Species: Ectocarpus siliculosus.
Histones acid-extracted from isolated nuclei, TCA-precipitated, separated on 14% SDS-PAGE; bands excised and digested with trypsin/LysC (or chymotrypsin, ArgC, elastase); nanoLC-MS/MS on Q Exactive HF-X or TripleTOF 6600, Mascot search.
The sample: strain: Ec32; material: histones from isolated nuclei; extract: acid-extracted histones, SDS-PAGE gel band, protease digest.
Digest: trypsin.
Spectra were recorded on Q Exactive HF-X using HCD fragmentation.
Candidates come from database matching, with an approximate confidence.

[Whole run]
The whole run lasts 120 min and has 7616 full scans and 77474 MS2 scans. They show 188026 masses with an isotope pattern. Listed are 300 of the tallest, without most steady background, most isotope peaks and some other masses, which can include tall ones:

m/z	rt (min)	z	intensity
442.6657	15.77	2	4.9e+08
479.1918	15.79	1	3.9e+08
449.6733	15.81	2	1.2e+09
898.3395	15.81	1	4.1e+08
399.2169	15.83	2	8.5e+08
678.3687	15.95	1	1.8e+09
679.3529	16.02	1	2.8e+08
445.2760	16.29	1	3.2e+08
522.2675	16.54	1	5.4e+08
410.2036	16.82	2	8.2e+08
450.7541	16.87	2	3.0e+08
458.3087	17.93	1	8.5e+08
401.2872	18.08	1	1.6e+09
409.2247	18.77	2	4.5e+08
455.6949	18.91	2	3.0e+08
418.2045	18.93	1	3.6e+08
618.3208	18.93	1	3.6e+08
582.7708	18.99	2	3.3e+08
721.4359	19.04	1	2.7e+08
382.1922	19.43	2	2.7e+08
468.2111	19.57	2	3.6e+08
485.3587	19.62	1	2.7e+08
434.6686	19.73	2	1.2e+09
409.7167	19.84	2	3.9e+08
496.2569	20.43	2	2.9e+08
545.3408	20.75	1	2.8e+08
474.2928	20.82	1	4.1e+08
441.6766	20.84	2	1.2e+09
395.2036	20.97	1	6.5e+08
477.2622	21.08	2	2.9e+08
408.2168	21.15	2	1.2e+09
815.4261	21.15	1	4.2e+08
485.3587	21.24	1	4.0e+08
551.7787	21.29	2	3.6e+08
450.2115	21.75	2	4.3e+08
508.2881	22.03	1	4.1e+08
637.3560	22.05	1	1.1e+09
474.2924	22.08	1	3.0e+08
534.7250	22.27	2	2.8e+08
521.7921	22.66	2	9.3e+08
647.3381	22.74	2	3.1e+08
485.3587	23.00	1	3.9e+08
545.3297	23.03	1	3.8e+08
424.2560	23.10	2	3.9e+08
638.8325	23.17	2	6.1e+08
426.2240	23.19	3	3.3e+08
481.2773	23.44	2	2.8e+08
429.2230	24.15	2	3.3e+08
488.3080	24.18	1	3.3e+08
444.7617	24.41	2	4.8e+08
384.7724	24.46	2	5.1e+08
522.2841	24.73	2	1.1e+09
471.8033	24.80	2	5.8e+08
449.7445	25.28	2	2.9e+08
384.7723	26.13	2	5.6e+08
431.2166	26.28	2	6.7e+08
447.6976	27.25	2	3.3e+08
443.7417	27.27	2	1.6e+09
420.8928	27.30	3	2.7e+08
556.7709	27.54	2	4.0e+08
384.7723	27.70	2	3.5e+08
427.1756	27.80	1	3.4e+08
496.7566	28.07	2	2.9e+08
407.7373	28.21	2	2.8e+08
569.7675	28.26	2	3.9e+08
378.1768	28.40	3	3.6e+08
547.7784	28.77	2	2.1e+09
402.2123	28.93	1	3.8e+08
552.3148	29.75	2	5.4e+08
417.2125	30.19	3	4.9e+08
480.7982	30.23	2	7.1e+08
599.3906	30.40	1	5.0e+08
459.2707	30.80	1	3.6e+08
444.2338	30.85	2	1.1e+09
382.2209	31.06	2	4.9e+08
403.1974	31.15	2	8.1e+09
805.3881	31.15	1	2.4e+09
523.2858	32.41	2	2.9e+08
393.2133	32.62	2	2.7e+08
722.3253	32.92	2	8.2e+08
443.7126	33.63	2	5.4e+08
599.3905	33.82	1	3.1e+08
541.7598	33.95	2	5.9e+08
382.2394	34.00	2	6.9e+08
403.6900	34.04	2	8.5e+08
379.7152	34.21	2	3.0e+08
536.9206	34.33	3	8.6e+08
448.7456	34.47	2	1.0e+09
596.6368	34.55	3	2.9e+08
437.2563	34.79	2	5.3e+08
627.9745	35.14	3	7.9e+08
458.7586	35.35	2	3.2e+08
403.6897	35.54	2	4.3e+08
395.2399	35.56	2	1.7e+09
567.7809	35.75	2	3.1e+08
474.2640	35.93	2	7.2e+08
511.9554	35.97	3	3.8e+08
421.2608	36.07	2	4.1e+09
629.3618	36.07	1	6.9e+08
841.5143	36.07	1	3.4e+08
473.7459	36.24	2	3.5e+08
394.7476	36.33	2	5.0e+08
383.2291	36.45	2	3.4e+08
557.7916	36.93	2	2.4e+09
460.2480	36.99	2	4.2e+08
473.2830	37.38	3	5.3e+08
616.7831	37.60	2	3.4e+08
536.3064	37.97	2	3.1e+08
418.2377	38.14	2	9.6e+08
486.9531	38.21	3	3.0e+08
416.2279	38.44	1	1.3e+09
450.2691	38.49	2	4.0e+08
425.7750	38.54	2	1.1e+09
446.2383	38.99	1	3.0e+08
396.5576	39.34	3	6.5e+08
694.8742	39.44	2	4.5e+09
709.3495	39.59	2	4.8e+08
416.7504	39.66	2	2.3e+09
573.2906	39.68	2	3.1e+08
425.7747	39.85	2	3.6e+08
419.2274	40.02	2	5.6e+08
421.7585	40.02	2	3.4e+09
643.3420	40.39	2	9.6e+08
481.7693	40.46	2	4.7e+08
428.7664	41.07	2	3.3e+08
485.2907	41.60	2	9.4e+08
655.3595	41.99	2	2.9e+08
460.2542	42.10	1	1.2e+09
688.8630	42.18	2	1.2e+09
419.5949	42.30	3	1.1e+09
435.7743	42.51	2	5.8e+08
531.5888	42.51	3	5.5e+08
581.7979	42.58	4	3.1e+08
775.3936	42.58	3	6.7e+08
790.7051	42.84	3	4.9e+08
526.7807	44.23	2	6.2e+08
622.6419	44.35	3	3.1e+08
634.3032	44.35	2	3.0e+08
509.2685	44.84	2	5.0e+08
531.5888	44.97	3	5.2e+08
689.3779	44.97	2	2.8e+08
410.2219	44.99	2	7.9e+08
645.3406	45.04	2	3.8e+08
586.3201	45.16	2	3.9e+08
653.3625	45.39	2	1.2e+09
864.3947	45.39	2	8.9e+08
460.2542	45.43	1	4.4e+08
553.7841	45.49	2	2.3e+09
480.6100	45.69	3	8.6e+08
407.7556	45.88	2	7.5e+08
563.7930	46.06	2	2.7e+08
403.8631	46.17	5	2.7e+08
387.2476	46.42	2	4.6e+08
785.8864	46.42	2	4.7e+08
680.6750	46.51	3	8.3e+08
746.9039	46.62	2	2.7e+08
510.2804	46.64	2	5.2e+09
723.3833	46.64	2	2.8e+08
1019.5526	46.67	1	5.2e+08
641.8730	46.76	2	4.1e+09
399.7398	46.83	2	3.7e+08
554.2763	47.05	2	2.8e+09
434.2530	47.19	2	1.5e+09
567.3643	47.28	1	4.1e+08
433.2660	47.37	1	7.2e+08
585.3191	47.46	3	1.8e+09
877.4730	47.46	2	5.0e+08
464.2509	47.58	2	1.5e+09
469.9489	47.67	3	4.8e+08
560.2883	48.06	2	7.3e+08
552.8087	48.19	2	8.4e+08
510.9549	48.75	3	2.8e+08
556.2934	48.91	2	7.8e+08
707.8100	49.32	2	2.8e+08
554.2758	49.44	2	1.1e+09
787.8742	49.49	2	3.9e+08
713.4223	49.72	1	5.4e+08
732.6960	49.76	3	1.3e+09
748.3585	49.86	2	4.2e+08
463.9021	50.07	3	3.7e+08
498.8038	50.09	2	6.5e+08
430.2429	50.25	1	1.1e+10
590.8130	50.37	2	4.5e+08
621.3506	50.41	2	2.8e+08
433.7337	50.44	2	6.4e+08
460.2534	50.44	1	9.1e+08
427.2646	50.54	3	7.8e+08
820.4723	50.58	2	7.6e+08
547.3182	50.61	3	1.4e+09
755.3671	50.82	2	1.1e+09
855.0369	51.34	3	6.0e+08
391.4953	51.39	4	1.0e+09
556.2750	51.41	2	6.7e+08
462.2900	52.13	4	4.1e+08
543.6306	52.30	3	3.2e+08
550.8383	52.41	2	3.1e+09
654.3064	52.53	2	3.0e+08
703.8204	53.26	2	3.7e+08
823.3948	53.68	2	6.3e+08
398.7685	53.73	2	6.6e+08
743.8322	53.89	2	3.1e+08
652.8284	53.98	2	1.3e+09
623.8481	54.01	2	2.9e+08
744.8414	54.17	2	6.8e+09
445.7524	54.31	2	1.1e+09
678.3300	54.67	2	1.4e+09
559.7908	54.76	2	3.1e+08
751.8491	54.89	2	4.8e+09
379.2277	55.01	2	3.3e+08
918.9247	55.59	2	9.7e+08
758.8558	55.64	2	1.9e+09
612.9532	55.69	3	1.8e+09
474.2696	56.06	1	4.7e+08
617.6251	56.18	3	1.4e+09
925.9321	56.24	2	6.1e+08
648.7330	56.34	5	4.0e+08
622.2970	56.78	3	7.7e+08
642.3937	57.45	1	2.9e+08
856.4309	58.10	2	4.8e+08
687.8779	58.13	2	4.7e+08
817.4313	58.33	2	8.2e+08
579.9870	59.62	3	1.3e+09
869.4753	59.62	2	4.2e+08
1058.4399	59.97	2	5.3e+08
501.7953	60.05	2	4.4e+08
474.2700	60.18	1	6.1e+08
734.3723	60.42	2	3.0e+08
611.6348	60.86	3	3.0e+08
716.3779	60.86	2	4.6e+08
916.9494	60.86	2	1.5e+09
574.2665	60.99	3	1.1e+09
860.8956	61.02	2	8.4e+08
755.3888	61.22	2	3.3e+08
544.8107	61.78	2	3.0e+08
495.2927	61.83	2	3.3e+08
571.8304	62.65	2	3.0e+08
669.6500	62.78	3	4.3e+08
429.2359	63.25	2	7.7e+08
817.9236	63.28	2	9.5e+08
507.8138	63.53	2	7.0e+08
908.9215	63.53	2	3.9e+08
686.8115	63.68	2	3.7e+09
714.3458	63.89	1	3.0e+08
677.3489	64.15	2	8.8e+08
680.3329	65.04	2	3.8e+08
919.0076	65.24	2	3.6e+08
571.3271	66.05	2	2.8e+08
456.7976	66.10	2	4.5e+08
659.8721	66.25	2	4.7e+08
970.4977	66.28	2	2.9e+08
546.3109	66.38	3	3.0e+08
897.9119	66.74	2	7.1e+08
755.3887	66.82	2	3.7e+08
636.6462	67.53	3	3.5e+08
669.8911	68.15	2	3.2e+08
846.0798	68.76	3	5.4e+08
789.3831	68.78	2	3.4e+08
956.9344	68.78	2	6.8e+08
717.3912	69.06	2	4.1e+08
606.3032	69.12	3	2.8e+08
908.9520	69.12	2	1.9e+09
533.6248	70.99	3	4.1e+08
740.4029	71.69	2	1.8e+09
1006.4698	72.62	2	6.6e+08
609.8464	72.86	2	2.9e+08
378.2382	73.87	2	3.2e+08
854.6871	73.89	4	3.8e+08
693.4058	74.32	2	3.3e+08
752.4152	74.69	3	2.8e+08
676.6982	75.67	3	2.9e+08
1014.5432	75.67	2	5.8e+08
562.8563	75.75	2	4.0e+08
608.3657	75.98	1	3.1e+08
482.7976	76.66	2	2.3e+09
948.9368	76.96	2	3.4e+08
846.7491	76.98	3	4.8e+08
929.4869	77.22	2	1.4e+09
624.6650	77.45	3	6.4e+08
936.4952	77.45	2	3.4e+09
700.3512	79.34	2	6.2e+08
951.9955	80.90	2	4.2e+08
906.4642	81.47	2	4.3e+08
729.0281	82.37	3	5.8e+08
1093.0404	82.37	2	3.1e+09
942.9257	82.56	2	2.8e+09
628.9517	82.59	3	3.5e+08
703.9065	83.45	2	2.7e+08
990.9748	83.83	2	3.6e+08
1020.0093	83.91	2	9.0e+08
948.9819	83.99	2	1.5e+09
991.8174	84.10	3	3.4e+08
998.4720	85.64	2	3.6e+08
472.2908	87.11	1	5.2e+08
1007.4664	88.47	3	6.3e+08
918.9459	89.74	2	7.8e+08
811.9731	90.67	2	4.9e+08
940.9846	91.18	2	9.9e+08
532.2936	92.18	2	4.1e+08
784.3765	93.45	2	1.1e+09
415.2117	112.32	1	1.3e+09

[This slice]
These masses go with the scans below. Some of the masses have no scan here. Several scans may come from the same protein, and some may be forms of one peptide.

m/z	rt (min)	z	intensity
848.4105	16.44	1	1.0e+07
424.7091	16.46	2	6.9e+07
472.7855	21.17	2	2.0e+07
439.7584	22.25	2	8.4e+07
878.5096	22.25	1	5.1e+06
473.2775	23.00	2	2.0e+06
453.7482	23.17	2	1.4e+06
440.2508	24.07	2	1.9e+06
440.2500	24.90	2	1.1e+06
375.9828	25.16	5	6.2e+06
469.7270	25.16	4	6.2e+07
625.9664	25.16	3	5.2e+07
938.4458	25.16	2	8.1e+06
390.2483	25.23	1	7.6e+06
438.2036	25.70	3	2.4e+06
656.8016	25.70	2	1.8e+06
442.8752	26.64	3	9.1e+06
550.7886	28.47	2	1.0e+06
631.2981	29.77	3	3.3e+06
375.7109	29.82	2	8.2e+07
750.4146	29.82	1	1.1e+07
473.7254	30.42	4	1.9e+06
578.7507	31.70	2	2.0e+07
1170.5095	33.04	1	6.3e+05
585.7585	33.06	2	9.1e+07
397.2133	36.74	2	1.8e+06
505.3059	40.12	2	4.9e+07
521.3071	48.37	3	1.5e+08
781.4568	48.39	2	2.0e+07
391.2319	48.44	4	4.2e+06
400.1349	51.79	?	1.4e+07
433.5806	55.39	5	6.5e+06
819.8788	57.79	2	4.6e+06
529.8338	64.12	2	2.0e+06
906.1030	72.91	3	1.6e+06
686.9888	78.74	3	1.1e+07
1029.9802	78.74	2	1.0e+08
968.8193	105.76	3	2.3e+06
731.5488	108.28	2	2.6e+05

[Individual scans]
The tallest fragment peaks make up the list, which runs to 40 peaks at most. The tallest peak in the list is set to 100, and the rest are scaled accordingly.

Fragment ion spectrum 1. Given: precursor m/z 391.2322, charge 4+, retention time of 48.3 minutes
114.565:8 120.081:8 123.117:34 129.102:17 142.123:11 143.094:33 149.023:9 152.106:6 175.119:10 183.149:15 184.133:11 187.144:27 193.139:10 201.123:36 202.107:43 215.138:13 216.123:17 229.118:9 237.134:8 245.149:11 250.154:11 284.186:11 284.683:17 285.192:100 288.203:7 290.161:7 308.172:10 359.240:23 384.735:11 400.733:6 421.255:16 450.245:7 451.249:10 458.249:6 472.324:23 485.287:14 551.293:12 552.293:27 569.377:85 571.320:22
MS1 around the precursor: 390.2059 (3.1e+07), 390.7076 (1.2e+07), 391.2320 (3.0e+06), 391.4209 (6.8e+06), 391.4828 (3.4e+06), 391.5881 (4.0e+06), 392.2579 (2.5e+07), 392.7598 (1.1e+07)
Top candidate: HVAILLDTKGPEIR (probable, 90%)
What each peak is: {"175.119": "y1", "237.134": "b2", "288.203": "y2", "290.161": "b3-H2O", "308.172": "b3", "400.733": "y7++", "421.255": "b4", "458.249": "y8++", "571.320": "y5"}

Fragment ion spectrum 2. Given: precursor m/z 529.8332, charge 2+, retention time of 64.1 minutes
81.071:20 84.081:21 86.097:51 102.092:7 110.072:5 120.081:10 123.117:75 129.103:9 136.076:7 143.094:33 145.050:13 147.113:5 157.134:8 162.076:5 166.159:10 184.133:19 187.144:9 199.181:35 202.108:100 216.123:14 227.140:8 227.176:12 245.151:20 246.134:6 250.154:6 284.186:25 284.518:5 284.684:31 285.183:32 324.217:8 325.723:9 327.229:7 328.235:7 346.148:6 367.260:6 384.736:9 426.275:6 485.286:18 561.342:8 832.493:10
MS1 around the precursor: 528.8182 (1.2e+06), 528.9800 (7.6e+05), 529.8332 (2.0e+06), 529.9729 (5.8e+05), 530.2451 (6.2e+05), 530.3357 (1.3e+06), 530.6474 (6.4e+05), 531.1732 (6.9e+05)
Top candidate: LIAVTPFVAK (probable, 90%)
What each peak is: {"84.081": "K-NH3 immonium", "86.097": "L/I immonium", "120.081": "F immonium", "129.103": "y1-H2O", "147.113": "y1", "199.181": "a2", "227.176": "b2", "561.342": "y5", "832.493": "y8"}

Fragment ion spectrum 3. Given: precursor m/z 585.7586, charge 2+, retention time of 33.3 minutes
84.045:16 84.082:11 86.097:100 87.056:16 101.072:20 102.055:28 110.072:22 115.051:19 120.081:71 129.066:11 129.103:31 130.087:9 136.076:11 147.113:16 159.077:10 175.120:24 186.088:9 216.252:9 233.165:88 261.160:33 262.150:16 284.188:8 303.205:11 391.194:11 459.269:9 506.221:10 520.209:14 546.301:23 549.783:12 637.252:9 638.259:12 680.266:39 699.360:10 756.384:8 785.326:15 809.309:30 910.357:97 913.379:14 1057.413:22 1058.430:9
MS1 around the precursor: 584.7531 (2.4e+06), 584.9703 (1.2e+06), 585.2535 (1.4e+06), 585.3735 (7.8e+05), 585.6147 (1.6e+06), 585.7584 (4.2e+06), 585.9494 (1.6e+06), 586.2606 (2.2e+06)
Top candidate: IFTEC[+71.0371]DESR (probable, 90%)
What each peak is: {"84.045": "E-H2O immonium", "86.097": "L/I immonium", "102.055": "E immonium", "120.081": "F immonium", "175.120": "y1", "233.165": "a2", "261.160": "b2", "262.150": "y2", "391.194": "y3", "506.221": "y4", "520.209": "y8-H2O++", "680.266": "y5", "809.309": "y6", "910.357": "y7"}

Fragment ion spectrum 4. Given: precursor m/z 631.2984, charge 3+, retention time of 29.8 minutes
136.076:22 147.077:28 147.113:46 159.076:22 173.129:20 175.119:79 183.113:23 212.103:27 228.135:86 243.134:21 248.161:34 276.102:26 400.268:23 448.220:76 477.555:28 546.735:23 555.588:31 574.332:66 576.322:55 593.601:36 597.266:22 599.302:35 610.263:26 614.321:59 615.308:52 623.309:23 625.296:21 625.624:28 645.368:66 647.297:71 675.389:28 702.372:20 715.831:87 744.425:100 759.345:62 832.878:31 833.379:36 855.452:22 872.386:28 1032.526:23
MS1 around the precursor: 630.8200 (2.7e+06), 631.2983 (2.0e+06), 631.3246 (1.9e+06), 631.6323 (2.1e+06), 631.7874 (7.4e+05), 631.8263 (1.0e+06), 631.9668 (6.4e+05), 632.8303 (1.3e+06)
Top candidate: LNFSHGDHEGH[+15.9949]AGTLQR (unlikely, 35%) or anything else (likely, 65%)
What each peak is: {"159.076": "internal-GT", "175.119": "y1", "228.135": "b2", "555.588": "y15+++", "574.332": "y5", "593.601": "y16+++", "599.302": "b5", "625.296": "p-H2O+++", "625.624": "p-NH3+++", "645.368": "y6", "647.297": "y12++", "715.831": "y13++", "759.345": "y14++", "832.878": "y15++", "833.379": "y15++ M+1", "855.452": "y8"}

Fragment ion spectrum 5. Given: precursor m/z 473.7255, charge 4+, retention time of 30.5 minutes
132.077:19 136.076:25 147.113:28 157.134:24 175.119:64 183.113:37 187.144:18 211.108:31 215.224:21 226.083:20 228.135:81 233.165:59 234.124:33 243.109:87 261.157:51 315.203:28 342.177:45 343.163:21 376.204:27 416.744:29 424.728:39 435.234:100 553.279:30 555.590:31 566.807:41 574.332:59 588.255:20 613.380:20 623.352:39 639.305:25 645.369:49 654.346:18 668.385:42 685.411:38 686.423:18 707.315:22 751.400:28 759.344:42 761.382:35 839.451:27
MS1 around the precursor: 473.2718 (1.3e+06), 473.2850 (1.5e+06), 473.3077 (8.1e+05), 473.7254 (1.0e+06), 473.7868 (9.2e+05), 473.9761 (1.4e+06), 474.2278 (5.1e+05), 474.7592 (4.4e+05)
Top candidate: LNFSH[+15.9949]GDHEGHAGTLQR (likely, 70%) or anything else (unlikely, 30%)
What each peak is: {"175.119": "y1", "211.108": "b2-NH3", "228.135": "b2", "553.279": "y10++", "555.590": "y15+++", "574.332": "y5", "639.305": "y12++", "645.369": "y6", "707.315": "y13-NH3++", "759.344": "y14++", "839.451": "y8"}

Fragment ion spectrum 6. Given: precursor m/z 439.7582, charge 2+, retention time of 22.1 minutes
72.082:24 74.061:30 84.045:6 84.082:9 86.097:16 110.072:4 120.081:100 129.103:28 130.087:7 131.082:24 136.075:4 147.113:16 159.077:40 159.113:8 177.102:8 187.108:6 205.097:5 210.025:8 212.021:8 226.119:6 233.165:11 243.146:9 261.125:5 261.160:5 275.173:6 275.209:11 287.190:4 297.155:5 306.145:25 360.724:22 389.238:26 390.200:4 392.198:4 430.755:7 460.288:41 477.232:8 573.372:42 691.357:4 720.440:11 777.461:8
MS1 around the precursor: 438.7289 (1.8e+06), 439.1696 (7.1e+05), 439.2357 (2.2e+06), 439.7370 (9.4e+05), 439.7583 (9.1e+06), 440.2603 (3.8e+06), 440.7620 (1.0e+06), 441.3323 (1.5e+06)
Top candidate: TGFLANKK (confident, 99%)
What each peak is: {"74.061": "a1", "84.082": "K-NH3 immonium", "86.097": "L/I immonium", "120.081": "F immonium", "129.103": "y1-H2O", "130.087": "y1-NH3", "131.082": "a2", "147.113": "y1", "159.077": "b2", "177.102": "internal-GF-CO", "205.097": "internal-GF", "233.165": "internal-FL-CO", "243.146": "internal-NK", "261.160": "internal-FL", "275.209": "y2", "287.190": "y5++", "306.145": "b3", "360.724": "y6++", "389.238": "y7++", "430.755": "p-H2O++", "460.288": "y4", "573.372": "y5", "720.440": "y6", "777.461": "y7"}

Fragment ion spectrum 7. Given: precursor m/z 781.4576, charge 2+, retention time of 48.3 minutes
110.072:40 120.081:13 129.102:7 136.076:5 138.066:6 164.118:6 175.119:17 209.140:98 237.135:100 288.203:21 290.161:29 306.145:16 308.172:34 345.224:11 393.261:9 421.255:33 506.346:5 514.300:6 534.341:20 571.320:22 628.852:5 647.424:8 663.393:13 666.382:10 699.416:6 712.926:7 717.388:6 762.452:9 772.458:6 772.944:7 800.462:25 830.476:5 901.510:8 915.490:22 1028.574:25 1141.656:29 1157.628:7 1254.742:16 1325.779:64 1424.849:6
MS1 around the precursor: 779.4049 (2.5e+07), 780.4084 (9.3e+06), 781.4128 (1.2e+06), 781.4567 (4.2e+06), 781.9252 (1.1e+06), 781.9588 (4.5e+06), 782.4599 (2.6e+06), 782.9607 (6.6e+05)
Same neutral mass as scan 1, in a different charge state and at about the same time. The peaks in common include scan 1's b2, b3, b4, y1, y2 and y5.
Top candidate: HVAILLDTKGPEIR (confident, 99%)
What each peak is: {"110.072": "H immonium", "175.119": "y1", "209.140": "a2", "237.135": "b2", "288.203": "y2", "290.161": "b3-H2O", "308.172": "b3", "393.261": "a4", "421.255": "b4", "506.346": "a5", "514.300": "y4", "534.341": "b5", "571.320": "y5", "628.852": "b12-H2O++", "647.424": "b6", "663.393": "y12++", "699.416": "y6", "712.926": "y13++", "762.452": "b7", "772.458": "p-H2O++", "772.944": "p-NH3++", "800.462": "y7", "915.490": "y8", "1028.574": "y9", "1141.656": "y10", "1254.742": "y11", "1325.779": "y12", "1424.849": "y13"}

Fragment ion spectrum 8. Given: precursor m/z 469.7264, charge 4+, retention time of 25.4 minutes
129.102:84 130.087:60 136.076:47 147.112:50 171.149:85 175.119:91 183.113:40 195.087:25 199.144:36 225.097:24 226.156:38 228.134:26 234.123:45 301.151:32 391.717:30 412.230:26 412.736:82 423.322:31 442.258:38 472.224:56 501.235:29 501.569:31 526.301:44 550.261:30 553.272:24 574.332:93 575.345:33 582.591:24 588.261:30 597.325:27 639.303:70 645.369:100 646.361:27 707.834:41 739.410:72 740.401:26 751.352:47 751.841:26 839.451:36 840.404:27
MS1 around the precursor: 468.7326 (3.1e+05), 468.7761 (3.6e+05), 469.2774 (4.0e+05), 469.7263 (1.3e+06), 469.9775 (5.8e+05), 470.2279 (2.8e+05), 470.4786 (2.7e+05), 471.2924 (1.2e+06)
Top candidate: LNFSHGDHEGHAGTLQR (confident, 99%)
What each peak is: {"175.119": "y1", "228.134": "b2", "391.717": "y7++", "472.224": "y13+++", "501.235": "y14+++", "501.569": "y14+++ M+1", "550.261": "y15+++", "553.272": "y10++", "574.332": "y5", "639.303": "y12++", "645.369": "y6", "707.834": "y13++", "751.352": "y14++", "839.451": "y8"}

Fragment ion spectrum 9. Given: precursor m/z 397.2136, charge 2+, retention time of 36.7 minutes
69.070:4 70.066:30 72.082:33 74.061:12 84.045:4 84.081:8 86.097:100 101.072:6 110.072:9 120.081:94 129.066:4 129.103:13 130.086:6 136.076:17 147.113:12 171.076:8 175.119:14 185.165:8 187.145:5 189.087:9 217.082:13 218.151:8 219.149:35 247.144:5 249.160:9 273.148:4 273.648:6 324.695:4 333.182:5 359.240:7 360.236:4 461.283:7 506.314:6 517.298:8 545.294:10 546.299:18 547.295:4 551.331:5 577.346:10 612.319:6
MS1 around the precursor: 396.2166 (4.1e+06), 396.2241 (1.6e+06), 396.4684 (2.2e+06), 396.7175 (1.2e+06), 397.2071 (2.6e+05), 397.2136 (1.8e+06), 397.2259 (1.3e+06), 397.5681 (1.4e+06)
Top candidate: TDAFLAR (probable, 95%)
What each peak is: {"74.061": "a1", "86.097": "L/I immonium", "120.081": "F immonium", "175.119": "y1", "189.087": "a2", "217.082": "b2", "359.240": "y3", "506.314": "y4", "577.346": "y5"}

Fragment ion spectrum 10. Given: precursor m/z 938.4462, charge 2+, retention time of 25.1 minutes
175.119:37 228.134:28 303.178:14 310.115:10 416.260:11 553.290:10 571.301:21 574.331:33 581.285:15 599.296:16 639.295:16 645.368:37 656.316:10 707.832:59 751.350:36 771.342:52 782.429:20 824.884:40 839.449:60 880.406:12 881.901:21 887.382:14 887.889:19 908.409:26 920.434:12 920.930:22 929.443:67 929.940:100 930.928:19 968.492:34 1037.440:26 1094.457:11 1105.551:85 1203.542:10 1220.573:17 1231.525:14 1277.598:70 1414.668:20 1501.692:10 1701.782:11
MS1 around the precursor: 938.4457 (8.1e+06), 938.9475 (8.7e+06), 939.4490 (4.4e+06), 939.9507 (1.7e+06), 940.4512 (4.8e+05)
The same neutral mass as scan 8, at another charge and at about the same time. Shared peaks include scan 8's b2, y1, y5, y6, y8, y13++ and y14++.
Top candidate: LNFSHGDHEGHAGTLQR (confident, 99%)
What each peak is: {"175.119": "y1", "228.134": "b2", "303.178": "y2", "310.115": "internal-HGD", "416.260": "y3", "571.301": "a5", "574.331": "y5", "581.285": "b5-H2O", "599.296": "b5", "645.368": "y6", "656.316": "b6", "707.832": "y13++", "751.350": "y14++", "771.342": "b7", "782.429": "y7", "824.884": "y15++", "839.449": "y8", "880.406": "a8", "881.901": "y16++", "908.409": "b8", "929.443": "p-H2O++", "929.940": "p-NH3++", "968.492": "y9", "1037.440": "b9", "1094.457": "b10", "1105.551": "y10", "1203.542": "y11-NH3", "1220.573": "y11", "1231.525": "b11", "1277.598": "y12", "1414.668": "y13", "1501.692": "y14", "1701.782": "b16"}

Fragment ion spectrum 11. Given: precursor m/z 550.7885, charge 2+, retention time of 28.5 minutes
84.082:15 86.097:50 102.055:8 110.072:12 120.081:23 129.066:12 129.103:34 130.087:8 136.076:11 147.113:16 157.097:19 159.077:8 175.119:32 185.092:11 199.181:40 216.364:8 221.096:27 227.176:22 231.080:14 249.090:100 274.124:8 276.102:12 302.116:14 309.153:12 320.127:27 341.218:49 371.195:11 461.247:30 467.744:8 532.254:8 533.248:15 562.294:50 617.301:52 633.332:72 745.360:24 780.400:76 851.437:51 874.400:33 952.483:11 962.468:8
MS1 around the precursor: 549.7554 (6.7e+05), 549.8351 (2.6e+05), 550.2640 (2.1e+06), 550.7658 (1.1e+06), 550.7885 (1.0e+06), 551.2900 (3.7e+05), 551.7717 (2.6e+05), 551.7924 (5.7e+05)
Top candidate: ILEGAPSGNSR (probable, 90%)
What each peak is: {"86.097": "L/I immonium", "102.055": "E immonium", "175.119": "y1", "199.181": "a2", "227.176": "b2", "309.153": "y6++", "371.195": "internal-LEGA", "617.301": "y6", "745.360": "y8", "874.400": "y9"}

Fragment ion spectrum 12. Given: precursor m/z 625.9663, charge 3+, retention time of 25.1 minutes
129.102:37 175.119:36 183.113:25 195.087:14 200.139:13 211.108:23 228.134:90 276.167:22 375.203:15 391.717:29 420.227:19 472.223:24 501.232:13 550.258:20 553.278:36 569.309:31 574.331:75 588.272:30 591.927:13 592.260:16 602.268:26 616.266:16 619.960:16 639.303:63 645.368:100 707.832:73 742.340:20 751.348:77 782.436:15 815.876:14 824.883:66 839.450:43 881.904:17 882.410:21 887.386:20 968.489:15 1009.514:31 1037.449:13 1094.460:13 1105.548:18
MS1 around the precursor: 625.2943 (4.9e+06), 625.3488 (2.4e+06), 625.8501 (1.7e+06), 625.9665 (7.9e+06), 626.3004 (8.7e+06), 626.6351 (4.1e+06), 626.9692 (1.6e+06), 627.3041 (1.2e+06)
The same neutral mass as scan 8, in a different charge state and at about the same time. The peaks in common include scan 8's y7++, y8, y10++, y12++, y13++, y14++, y14+++ and y15+++.
Top candidate: LNFSHGDHEGHAGTLQR (confident, 99%)
What each peak is: {"175.119": "y1", "195.087": "internal-HG", "200.139": "a2", "211.108": "b2-NH3", "228.134": "b2", "375.203": "b3", "391.717": "y7++", "420.227": "y8++", "501.232": "y14+++", "550.258": "y15+++", "553.278": "y10++", "574.331": "y5", "588.272": "y16+++", "616.266": "b11++", "619.960": "p-H2O+++", "639.303": "y12++", "645.368": "y6", "707.832": "y13++", "742.340": "y14-H2O++", "751.348": "y14++", "815.876": "y15-H2O++", "824.883": "y15++", "839.450": "y8", "881.904": "y16++", "882.410": "y16++ M+1", "968.489": "y9", "1037.449": "b9", "1094.460": "b10", "1105.548": "y10"}

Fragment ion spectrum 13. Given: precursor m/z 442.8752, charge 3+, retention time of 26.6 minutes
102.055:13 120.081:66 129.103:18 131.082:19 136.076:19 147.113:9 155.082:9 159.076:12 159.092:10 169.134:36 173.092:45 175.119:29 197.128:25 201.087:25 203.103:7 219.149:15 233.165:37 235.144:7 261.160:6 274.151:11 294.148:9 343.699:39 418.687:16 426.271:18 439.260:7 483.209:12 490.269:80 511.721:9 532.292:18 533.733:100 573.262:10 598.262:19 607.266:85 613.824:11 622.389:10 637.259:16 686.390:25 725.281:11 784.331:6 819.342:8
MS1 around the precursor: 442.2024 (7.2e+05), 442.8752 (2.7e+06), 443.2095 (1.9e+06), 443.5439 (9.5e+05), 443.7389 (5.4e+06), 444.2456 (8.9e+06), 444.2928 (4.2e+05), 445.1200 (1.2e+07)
Top candidate: no peptide assigned

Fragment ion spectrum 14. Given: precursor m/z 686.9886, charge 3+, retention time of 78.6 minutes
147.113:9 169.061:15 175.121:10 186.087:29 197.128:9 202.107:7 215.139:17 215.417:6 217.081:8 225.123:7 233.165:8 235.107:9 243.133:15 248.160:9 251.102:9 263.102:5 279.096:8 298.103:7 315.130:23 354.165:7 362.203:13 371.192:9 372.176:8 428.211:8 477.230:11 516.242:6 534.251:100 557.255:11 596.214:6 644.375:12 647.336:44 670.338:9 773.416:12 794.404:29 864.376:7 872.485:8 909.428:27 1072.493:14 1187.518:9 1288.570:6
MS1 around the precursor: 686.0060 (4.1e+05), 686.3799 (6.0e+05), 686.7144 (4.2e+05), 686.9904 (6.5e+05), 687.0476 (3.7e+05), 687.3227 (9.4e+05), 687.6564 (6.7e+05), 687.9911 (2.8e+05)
Top candidate: GQELELTTDYDFLGDNTK (confident, 99%)
What each peak is: {"147.113": "y1", "169.061": "b2-NH3", "186.087": "b2", "197.128": "internal-LT-H2O", "215.139": "internal-LT", "217.081": "internal-TD", "225.123": "internal-EL-H2O", "235.107": "internal-DF-CO", "243.133": "internal-EL", "248.160": "y2", "251.102": "internal-DY-CO", "263.102": "internal-DF", "279.096": "internal-DY", "298.103": "b3-NH3", "315.130": "b3", "354.165": "internal-ELE-H2O", "362.203": "y3", "371.192": "internal-QEL", "372.176": "internal-ELE", "428.211": "b4", "477.230": "y4", "516.242": "y5-H2O", "534.251": "y5", "557.255": "b5", "647.336": "y6", "670.338": "b6", "794.404": "y7", "909.428": "y8", "1072.493": "y9", "1187.518": "y10", "1288.570": "y11"}

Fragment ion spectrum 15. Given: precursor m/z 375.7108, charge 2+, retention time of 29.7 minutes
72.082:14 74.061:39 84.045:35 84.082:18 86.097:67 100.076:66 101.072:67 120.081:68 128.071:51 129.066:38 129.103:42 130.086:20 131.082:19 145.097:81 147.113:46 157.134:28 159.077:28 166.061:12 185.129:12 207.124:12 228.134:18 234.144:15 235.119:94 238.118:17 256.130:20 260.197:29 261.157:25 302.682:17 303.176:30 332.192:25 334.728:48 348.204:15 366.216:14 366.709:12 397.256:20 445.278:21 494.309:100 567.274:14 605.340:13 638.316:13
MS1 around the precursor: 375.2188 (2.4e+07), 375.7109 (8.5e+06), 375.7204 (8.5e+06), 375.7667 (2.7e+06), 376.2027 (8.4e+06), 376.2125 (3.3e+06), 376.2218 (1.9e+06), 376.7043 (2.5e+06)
Relative to scan 6, the neutral mass is about 128.09 Da lighter. The peaks in common include scan 6's b2 and y1. Moved by the same mass: scan 6's y4 to 332.192 (y3 here), y5 to 445.278 (y4 here).
Top candidate: TGFLANK (confident, 99%)
What each peak is: {"74.061": "a1", "84.082": "K-NH3 immonium", "86.097": "L/I immonium", "120.081": "F immonium", "129.103": "y1-H2O", "130.086": "y1-NH3", "131.082": "a2", "147.113": "y1", "159.077": "b2", "261.157": "y2", "332.192": "y3", "366.709": "p-H2O++", "445.278": "y4"}

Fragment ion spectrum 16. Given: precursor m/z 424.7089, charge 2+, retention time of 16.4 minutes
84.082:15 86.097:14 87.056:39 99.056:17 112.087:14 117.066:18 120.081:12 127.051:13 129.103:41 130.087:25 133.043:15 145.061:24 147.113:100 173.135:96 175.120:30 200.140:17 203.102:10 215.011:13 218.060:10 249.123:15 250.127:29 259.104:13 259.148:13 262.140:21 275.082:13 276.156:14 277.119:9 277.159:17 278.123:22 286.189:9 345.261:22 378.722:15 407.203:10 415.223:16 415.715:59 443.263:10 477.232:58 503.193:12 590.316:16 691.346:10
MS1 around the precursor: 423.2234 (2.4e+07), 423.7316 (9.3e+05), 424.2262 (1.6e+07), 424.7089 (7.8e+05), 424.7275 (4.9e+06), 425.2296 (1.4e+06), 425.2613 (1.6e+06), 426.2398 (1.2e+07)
Top candidate: GSNISQDK (confident, 99%)
What each peak is: {"84.082": "K-NH3 immonium", "86.097": "L/I immonium", "87.056": "N immonium", "117.066": "a2", "127.051": "b2-H2O", "129.103": "y1-H2O", "130.087": "y1-NH3", "145.061": "b2", "147.113": "y1", "259.104": "b3", "262.140": "y2", "477.232": "y4", "590.316": "y5"}

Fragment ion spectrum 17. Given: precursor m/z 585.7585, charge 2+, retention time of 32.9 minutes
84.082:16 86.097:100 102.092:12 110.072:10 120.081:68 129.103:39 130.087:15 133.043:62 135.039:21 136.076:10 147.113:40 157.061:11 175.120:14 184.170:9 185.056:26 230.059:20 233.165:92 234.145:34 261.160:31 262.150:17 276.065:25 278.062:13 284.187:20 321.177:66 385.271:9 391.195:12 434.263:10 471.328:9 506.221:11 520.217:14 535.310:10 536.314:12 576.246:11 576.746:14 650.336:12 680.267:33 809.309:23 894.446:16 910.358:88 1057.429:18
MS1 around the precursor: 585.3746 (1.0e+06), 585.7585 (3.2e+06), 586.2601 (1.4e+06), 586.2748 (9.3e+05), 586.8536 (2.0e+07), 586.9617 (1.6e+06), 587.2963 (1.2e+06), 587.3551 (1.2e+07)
Same precursor as scan 3 and at about the same time. Recurring here: scan 3's b2, y1, y2, y3, y4, y5, y6 and y7.
Top candidate: IFTEC[+71.0371]DESR (probable, 90%)
What each peak is: {"86.097": "L/I immonium", "120.081": "F immonium", "175.120": "y1", "233.165": "a2", "261.160": "b2", "262.150": "y2", "391.195": "y3", "506.221": "y4", "520.217": "y8-H2O++", "680.267": "y5", "809.309": "y6", "910.358": "y7", "1057.429": "y8"}

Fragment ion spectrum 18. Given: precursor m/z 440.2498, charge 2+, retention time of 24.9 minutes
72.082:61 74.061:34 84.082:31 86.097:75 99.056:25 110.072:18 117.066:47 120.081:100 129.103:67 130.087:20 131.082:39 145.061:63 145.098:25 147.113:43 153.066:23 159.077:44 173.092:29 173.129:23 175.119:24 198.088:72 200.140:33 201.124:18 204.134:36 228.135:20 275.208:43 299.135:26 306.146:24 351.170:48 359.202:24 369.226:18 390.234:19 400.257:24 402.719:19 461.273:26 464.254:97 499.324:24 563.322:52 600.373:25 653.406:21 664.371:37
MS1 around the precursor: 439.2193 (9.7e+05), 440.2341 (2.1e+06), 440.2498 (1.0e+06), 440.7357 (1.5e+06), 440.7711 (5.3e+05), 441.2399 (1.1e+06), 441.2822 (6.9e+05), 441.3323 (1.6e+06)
Compared with scan 6, this peptide measures about 0.98 Da heavier. Recurring here: that scan's b2, b3, y1 and y2. Moved by the same mass: scan 6's y4 to 461.273.
Top candidate: TGFLAN[+0.9840]KK (confident, 99%)
What each peak is: {"74.061": "a1", "84.082": "K-NH3 immonium", "86.097": "L/I immonium", "120.081": "F immonium", "129.103": "y1-H2O", "130.087": "y1-NH3", "131.082": "a2", "147.113": "y1", "159.077": "b2", "275.208": "y2", "306.146": "b3", "390.234": "y3", "461.273": "y4"}

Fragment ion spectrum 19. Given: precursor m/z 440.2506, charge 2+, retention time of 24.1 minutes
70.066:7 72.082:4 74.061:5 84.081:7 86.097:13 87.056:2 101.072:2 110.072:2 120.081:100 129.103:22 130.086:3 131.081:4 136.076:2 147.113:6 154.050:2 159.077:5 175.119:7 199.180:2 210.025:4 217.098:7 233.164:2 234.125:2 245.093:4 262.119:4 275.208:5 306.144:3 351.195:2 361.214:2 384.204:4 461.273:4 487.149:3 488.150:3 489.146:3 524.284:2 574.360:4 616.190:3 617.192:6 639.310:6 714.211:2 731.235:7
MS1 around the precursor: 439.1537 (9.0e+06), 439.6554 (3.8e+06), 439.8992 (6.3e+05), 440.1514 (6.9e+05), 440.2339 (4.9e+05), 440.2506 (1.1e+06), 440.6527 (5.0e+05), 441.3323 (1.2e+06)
Same precursor as scan 18. Shared peaks include scan 18's b2, b3, y1, y2 and y4.
Top candidate: TGFLAN[+0.9840]KK (likely, 75%) or anything else (unlikely, 25%)
What each peak is: {"74.061": "a1", "84.081": "K-NH3 immonium", "86.097": "L/I immonium", "120.081": "F immonium", "129.103": "y1-H2O", "130.086": "y1-NH3", "131.081": "a2", "147.113": "y1", "159.077": "b2", "275.208": "y2", "306.144": "b3", "361.214": "y6++", "461.273": "y4", "574.360": "y5"}

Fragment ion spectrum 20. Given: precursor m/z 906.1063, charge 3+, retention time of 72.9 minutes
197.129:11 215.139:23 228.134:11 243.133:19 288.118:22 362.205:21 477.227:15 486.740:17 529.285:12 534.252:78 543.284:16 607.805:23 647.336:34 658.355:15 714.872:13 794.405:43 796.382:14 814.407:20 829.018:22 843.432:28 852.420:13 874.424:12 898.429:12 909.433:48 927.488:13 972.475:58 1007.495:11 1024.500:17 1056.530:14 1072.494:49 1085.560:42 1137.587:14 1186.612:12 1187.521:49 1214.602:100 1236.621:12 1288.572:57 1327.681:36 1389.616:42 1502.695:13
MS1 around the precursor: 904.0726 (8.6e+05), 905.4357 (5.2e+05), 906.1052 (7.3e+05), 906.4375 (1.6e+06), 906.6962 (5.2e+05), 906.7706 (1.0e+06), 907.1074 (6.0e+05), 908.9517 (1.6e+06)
Against scan 14, this peptide measures about 657.35 Da heavier. Recurring here: that scan's y4, y5, y6, y7, y8, y9, y10 and y11. Moved by the same mass: scan 14's b2 to 843.432 (b8 here), b3 to 972.475 (b9 here), b4 to 1085.560 (b10 here), b5 to 1214.602 (b11 here), b6 to 1327.681 (b12 here).
Top candidate: SAELTRGQELELTTDYDFLGDNTK (confident, 99%)
What each peak is: {"197.129": "internal-LT-H2O", "215.139": "internal-LT", "243.133": "internal-EL", "288.118": "b3", "362.205": "y3", "477.227": "y4", "486.740": "b9++", "534.252": "y5", "543.284": "b10++", "607.805": "b11++", "647.336": "y6", "658.355": "b6", "714.872": "b13++", "794.405": "y7", "843.432": "b8", "909.433": "y8", "972.475": "b9", "1072.494": "y9", "1085.560": "b10", "1186.612": "a11", "1187.521": "y10", "1214.602": "b11", "1288.572": "y11", "1327.681": "b12", "1389.616": "y12", "1502.695": "y13"}

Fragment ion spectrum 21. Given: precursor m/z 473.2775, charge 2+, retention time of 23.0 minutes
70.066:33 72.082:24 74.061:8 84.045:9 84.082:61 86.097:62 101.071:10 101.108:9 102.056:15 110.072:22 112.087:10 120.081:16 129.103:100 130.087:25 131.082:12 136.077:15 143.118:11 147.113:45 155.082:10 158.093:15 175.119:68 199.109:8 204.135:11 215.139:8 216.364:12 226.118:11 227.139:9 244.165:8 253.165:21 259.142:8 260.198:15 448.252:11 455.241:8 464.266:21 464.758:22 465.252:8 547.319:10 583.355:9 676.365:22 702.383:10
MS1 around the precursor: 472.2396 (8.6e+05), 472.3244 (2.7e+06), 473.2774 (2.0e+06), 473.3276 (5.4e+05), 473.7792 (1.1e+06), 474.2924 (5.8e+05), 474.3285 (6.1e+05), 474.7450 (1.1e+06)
Top candidate: LRQ[+0.9840]ALSTR (confident, 99%)
What each peak is: {"74.061": "T immonium", "86.097": "L/I immonium", "112.087": "R-NH3 immonium", "158.093": "y1-NH3", "175.119": "y1", "253.165": "b2-NH3", "259.142": "y2-NH3", "464.266": "p-H2O++", "464.758": "p-NH3++", "547.319": "y5", "583.355": "b5", "676.365": "y6"}

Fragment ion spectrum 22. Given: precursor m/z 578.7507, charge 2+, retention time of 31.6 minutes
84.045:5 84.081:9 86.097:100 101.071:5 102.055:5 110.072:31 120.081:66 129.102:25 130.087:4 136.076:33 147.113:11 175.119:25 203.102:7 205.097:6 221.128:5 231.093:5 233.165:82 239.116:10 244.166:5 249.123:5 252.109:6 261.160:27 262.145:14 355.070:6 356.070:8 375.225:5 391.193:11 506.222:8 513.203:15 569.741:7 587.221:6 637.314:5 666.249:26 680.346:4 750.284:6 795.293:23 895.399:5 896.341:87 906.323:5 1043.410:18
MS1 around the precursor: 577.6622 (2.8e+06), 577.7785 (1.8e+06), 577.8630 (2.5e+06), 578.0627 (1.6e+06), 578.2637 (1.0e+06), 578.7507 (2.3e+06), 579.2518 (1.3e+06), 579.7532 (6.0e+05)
Relative to scan 17, this peptide measures about 14.02 Da lighter. The peaks in common include scan 17's b2, y1, y3 and y4. Shifted by that mass: that scan's y5 to 666.249, y6 to 795.293, y7 to 896.341, y8 to 1043.410.
Top candidate: IFTEC[+57.0215]DESR (confident, 99%)
What each peak is: {"84.045": "E-H2O immonium", "86.097": "L/I immonium", "102.055": "E immonium", "120.081": "F immonium", "175.119": "y1", "221.128": "internal-FT-CO", "233.165": "a2", "249.123": "internal-FT", "261.160": "b2", "391.193": "y3", "506.222": "y4", "513.203": "y8-H2O++", "569.741": "p-H2O++", "666.249": "y5", "795.293": "y6", "896.341": "y7", "1043.410": "y8"}

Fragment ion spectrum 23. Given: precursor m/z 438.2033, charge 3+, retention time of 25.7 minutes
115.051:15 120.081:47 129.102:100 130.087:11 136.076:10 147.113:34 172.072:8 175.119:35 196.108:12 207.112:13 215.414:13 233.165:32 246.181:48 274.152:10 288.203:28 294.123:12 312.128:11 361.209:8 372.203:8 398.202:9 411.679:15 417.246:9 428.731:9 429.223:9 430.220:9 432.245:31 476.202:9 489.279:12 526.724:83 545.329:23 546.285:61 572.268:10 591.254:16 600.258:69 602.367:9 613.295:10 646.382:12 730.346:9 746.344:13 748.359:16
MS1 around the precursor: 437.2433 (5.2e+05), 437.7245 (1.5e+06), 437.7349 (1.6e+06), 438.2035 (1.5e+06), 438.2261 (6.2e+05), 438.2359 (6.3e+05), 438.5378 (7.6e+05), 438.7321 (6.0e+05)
Top candidate: IFTEC[+57.0215]DESRR (confident, 99%)
What each peak is: {"120.081": "F immonium", "175.119": "y1", "233.165": "a2", "274.152": "y4++", "411.679": "y6++", "476.202": "y7++", "526.724": "y8++", "591.254": "y9-H2O++", "600.258": "y9++"}

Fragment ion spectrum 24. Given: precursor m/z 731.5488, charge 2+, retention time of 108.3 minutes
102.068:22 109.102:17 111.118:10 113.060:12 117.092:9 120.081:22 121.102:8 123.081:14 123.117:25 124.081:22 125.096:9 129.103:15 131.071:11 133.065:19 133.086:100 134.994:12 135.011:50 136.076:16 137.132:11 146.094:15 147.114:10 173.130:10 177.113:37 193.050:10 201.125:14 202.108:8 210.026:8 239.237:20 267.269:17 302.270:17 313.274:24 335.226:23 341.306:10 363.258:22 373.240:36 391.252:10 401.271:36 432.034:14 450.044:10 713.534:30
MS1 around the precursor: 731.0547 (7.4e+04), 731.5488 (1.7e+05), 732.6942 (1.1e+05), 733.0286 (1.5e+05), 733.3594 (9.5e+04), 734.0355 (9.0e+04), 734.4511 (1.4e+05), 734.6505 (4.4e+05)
Top candidate: no peptide assigned

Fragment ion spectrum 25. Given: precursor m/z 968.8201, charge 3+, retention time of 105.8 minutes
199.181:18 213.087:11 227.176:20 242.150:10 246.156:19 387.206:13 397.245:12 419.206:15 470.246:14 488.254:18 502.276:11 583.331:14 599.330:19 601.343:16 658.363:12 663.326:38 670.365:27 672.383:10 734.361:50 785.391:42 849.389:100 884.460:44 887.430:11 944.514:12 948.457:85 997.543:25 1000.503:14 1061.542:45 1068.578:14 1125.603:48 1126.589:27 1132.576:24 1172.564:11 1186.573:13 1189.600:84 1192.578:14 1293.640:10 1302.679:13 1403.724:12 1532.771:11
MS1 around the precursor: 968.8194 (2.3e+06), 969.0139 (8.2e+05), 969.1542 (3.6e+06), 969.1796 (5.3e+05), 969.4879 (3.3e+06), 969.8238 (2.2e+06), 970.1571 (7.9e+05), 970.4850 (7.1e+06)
Top candidate: IIC[+57.0215]TLGPAC[+71.0371]WSVETLGALVDAGM[+15.9949]NVAR (likely, 70%) or anything else (unlikely, 30%)
What each peak is: {"199.181": "a2", "227.176": "b2", "242.150": "internal-LGA", "246.156": "y2", "387.206": "b3", "470.246": "b4-H2O", "488.254": "b4", "583.331": "b5-H2O", "599.330": "y6-CH4SO", "601.343": "b5", "658.363": "b6", "663.326": "y6", "670.365": "y7-CH4SO", "734.361": "y7", "785.391": "y8-CH4SO", "849.389": "y8", "884.460": "y9-CH4SO", "948.457": "y9", "997.543": "y10-CH4SO", "1000.503": "b9", "1061.542": "y10", "1068.578": "y11-CH4SO", "1125.603": "y12-CH4SO", "1132.576": "y11", "1172.564": "y12-NH3", "1186.573": "b10", "1189.600": "y12", "1302.679": "y13", "1403.724": "y14", "1532.771": "y15"}

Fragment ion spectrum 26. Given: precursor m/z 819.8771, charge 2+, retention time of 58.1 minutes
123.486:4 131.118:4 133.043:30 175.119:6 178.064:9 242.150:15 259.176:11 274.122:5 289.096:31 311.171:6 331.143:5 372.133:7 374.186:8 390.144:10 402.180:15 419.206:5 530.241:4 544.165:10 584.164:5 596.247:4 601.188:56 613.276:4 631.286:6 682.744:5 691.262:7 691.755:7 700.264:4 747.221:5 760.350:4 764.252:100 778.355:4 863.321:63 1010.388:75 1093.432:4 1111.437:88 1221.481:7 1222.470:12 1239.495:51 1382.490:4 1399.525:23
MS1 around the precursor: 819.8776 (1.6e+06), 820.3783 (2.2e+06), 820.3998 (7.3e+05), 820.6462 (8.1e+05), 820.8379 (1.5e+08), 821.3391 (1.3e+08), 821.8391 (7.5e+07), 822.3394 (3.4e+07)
Top candidate: no reliable match

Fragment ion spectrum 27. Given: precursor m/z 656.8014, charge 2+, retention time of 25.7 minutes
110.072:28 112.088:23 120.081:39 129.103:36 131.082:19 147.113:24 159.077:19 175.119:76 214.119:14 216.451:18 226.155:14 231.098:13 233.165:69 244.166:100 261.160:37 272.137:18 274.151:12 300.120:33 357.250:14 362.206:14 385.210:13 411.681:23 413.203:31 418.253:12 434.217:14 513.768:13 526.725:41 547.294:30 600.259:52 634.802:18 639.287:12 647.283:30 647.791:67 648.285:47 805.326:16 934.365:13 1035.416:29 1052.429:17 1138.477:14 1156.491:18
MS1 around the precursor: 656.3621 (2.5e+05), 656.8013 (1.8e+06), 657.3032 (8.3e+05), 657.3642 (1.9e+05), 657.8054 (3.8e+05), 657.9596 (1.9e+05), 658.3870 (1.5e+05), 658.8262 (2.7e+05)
The same neutral mass as scan 23, in a different charge state and at about the same time. Shared peaks include that scan's y1, y6++, y8++ and y9++.
Top candidate: IFTEC[+57.0215]DESRR (confident, 99%)
What each peak is: {"112.088": "R-NH3 immonium", "120.081": "F immonium", "175.119": "y1", "231.098": "internal-TE", "233.165": "a2", "261.160": "b2", "362.206": "b3", "411.681": "y6++", "418.253": "y3", "526.725": "y8++", "547.294": "y4", "600.259": "y9++", "647.791": "p-H2O++", "648.285": "p-NH3++", "805.326": "y6-NH3", "934.365": "y7-NH3", "1035.416": "y8-NH3", "1138.477": "b9"}

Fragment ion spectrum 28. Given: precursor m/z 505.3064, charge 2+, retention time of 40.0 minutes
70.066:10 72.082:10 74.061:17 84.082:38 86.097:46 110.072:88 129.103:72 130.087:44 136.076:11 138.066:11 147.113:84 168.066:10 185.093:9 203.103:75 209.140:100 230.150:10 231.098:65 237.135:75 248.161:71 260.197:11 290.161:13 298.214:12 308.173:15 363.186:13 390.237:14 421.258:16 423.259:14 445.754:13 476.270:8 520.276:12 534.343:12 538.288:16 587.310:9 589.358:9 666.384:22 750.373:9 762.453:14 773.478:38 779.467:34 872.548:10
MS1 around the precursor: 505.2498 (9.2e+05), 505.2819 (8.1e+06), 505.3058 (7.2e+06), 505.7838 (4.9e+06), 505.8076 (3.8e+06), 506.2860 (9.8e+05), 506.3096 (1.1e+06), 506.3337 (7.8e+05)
Compared with scan 1, this peptide measures about 552.30 Da lighter. Shared peaks include scan 1's b2, b3 and b4.
Top candidate: HVAILLDTK (confident, 99%)
What each peak is: {"72.082": "V immonium", "74.061": "T immonium", "84.082": "K-NH3 immonium", "86.097": "L/I immonium", "110.072": "H immonium", "129.103": "y1-H2O", "130.087": "y1-NH3", "147.113": "y1", "209.140": "a2", "230.150": "y2-H2O", "237.135": "b2", "248.161": "y2", "290.161": "b3-H2O", "298.214": "internal-AIL", "308.173": "b3", "363.186": "y3", "421.258": "b4", "476.270": "y4", "534.343": "b5", "589.358": "y5", "762.453": "b7", "773.478": "y7", "872.548": "y8"}
Likely co-fragmented peptide: TELKDYLK, charge 2, m/z 505.28; its peaks: b2 231.098, y2 260.197, y3 423.259, y4 538.288, y5 666.384, b6 750.373, y6 779.467

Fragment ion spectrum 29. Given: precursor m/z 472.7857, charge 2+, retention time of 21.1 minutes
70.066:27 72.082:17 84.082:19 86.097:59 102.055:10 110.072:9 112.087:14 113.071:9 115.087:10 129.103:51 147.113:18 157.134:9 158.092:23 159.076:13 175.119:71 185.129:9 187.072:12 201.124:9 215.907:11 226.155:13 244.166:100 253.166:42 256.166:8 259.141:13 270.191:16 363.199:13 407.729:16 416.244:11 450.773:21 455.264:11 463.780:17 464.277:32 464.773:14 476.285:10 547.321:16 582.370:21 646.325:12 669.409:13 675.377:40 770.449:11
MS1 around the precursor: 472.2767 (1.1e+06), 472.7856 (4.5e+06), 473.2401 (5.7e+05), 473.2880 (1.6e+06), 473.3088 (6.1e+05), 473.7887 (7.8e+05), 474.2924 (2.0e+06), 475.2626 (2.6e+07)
Relative to scan 21, the neutral mass is about 0.98 Da lighter. The peaks in common include scan 21's y1 and y5. Moved by the same mass: that scan's b5 to 582.370, y6 to 675.377.
Top candidate: LRQALSTR (confident, 99%)
What each peak is: {"86.097": "L/I immonium", "112.087": "R-NH3 immonium", "157.134": "internal-AL-CO", "158.092": "y1-NH3", "175.119": "y1", "185.129": "internal-AL", "201.124": "internal-LS", "253.166": "b2-NH3", "259.141": "y2-NH3", "270.191": "b2", "363.199": "y3", "407.729": "y7-NH3++", "416.244": "y7++", "463.780": "p-H2O++", "464.277": "p-NH3++", "476.285": "y4", "547.321": "y5", "582.370": "b5", "669.409": "b6", "675.377": "y6", "770.449": "b7"}

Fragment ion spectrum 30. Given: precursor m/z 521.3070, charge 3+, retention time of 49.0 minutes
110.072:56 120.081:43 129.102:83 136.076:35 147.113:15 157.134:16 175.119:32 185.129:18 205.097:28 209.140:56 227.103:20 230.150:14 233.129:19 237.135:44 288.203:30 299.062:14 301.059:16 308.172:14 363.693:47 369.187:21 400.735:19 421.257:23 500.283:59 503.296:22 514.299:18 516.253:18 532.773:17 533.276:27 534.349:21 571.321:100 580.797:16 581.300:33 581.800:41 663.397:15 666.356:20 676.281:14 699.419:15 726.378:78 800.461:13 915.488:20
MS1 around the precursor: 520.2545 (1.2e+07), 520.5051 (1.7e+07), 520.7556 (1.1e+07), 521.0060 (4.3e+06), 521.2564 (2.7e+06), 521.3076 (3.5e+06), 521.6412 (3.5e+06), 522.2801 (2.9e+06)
Same neutral mass as scan 1, at another charge. Shared peaks include scan 1's b2, b3, b4, y1, y2, y5 and y7++.
Top candidate: HVAILLDTKGPEIR (confident, 99%)
What each peak is: {"110.072": "H immonium", "175.119": "y1", "209.140": "a2", "237.135": "b2", "288.203": "y2", "308.172": "b3", "400.735": "y7++", "421.257": "b4", "514.299": "y4", "571.321": "y5", "663.397": "y12++", "699.419": "y6", "800.461": "y7", "915.488": "y8"}

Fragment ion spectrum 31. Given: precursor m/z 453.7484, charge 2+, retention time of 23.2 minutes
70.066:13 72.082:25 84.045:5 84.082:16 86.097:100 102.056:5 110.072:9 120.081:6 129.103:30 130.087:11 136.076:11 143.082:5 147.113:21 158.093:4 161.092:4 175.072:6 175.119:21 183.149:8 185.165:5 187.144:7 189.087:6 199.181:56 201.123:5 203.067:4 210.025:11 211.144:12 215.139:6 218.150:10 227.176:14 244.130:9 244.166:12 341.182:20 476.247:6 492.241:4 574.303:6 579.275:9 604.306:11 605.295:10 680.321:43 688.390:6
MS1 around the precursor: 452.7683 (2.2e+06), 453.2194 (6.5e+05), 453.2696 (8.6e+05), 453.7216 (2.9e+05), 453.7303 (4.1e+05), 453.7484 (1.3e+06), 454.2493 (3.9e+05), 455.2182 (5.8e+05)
Top candidate: IITSTSER (confident, 99%)
What each peak is: {"84.045": "E-H2O immonium", "86.097": "L/I immonium", "102.056": "E immonium", "158.093": "y1-NH3", "161.092": "internal-TS-CO", "175.119": "y1", "187.144": "internal-IT-CO", "189.087": "internal-TS", "199.181": "a2", "215.139": "internal-IT", "227.176": "b2", "492.241": "y4", "579.275": "y5", "680.321": "y6"}

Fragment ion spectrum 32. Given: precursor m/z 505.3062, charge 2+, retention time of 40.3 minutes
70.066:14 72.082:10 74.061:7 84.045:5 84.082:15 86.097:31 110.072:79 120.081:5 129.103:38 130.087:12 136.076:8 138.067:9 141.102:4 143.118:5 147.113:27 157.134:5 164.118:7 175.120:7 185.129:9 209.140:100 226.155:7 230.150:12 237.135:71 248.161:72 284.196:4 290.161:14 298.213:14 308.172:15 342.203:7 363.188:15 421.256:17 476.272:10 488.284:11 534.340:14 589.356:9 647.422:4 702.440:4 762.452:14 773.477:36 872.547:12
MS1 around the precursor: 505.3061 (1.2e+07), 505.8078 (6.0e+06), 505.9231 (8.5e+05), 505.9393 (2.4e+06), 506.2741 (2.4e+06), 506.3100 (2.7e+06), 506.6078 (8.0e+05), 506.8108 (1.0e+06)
The same precursor as scan 28 and at about the same time. Shared peaks include that scan's b7, y1, y2, y3, y4, y5, y7 and y8.
Top candidate: HVAILLDTK (confident, 99%)
What each peak is: {"72.082": "V immonium", "74.061": "T immonium", "84.082": "K-NH3 immonium", "86.097": "L/I immonium", "110.072": "H immonium", "129.103": "y1-H2O", "130.087": "y1-NH3", "147.113": "y1", "157.134": "internal-AI-CO", "185.129": "internal-AI", "209.140": "a2", "230.150": "y2-H2O", "237.135": "b2", "248.161": "y2", "284.196": "internal-VAI", "290.161": "b3-H2O", "298.213": "internal-AIL", "308.172": "b3", "342.203": "internal-LLD", "363.188": "y3", "421.256": "b4", "476.272": "y4", "534.340": "b5", "589.356": "y5", "647.422": "b6", "702.440": "y6", "762.452": "b7", "773.477": "y7", "872.547": "y8"}

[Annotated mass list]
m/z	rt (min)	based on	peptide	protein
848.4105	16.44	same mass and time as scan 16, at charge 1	GSNISQDK	Pyruvate kinase (D7FYR2)
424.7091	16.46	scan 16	GSNISQDK	Pyruvate kinase (D7FYR2)
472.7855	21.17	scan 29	LRQALSTR	Pyruvate kinase (D7FYR2)
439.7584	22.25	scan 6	TGFLANKK	Pyruvate kinase (D7FYR2)
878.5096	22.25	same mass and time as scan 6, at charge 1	TGFLANKK	Pyruvate kinase (D7FYR2)
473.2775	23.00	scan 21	LRQ[+0.9840]ALSTR	Pyruvate kinase (D7FYR2)
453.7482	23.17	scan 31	IITSTSER	CCR4-NOT transcription complex subunit 1 (D8LMN2)
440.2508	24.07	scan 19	TGFLAN[+0.9840]KK (uncertain)	Pyruvate kinase (D7FYR2), if the peptide is right
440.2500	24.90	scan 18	TGFLAN[+0.9840]KK	Pyruvate kinase (D7FYR2)
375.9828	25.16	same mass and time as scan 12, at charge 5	LNFSHGDHEGHAGTLQR	Pyruvate kinase (D7FYR2)
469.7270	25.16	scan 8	LNFSHGDHEGHAGTLQR	Pyruvate kinase (D7FYR2)
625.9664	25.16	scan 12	LNFSHGDHEGHAGTLQR	Pyruvate kinase (D7FYR2)
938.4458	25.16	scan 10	LNFSHGDHEGHAGTLQR	Pyruvate kinase (D7FYR2)
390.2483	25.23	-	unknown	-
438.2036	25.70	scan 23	IFTEC[+57.0215]DESRR	Pyruvate kinase (D7FYR2)
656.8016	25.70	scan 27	IFTEC[+57.0215]DESRR	Pyruvate kinase (D7FYR2)
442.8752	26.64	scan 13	unknown	-
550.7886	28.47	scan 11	ILEGAPSGNSR	CCR4-NOT transcription complex subunit 1 (D8LMN2)
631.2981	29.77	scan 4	LNFSHGDHEGH[+15.9949]AGTLQR (only a guess)	Pyruvate kinase (D7FYR2), if the peptide is right
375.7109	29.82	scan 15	TGFLANK	Pyruvate kinase (D7FYR2)
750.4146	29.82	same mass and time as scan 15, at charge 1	TGFLANK	Pyruvate kinase (D7FYR2)
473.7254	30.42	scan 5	LNFSH[+15.9949]GDHEGHAGTLQR (uncertain)	Pyruvate kinase (D7FYR2), if the peptide is right
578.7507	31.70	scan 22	IFTEC[+57.0215]DESR	Pyruvate kinase (D7FYR2)
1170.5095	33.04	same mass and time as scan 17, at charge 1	IFTEC[+71.0371]DESR	Pyruvate kinase (D7FYR2)
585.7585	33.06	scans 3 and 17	IFTEC[+71.0371]DESR	Pyruvate kinase (D7FYR2)
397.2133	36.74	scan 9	TDAFLAR	CCR4-NOT transcription complex subunit 1 (D8LMN2)
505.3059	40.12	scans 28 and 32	HVAILLDTK	Pyruvate kinase (D7FYR2)
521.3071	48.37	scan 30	HVAILLDTKGPEIR	Pyruvate kinase (D7FYR2)
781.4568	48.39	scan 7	HVAILLDTKGPEIR	Pyruvate kinase (D7FYR2)
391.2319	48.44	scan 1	HVAILLDTKGPEIR	Pyruvate kinase (D7FYR2)
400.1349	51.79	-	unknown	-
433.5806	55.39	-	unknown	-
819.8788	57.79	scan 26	unknown	-
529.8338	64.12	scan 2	LIAVTPFVAK	CCR4-NOT transcription complex subunit 1 (D8LMN2)
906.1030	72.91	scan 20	SAELTRGQELELTTDYDFLGDNTK	Pyruvate kinase (D7FYR2)
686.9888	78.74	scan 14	GQELELTTDYDFLGDNTK	Pyruvate kinase (D7FYR2)
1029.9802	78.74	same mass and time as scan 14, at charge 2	GQELELTTDYDFLGDNTK	Pyruvate kinase (D7FYR2)
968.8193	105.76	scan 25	IIC[+57.0215]TLGPAC[+71.0371]WSVETLGALVDAGM[+15.9949]NVAR (uncertain)	Pyruvate kinase (D7FYR2), if the peptide is right
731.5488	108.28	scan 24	unknown	-

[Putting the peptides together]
- Scans 1, 3, 6, 7, 8, 10, 12, 14, 15, 16, 17, 18, 20, 21, 22, 23, 27, 28, 29, 30 and 32: 11 peptides of Pyruvate kinase (Esi_0349_0012, D7FYR2). These scans cover residues 7-24, 55-79 and 83-128 of its 504 residues. Scans 4, 5, 19 and 25 may belong here too.
- Scans 2, 9, 11 and 31: 4 peptides of CCR4-NOT transcription complex subunit 1 (Esi_0401_0024, D8LMN2). These scans cover residues 110-117, 158-178 and 740-746 of its 1288 residues.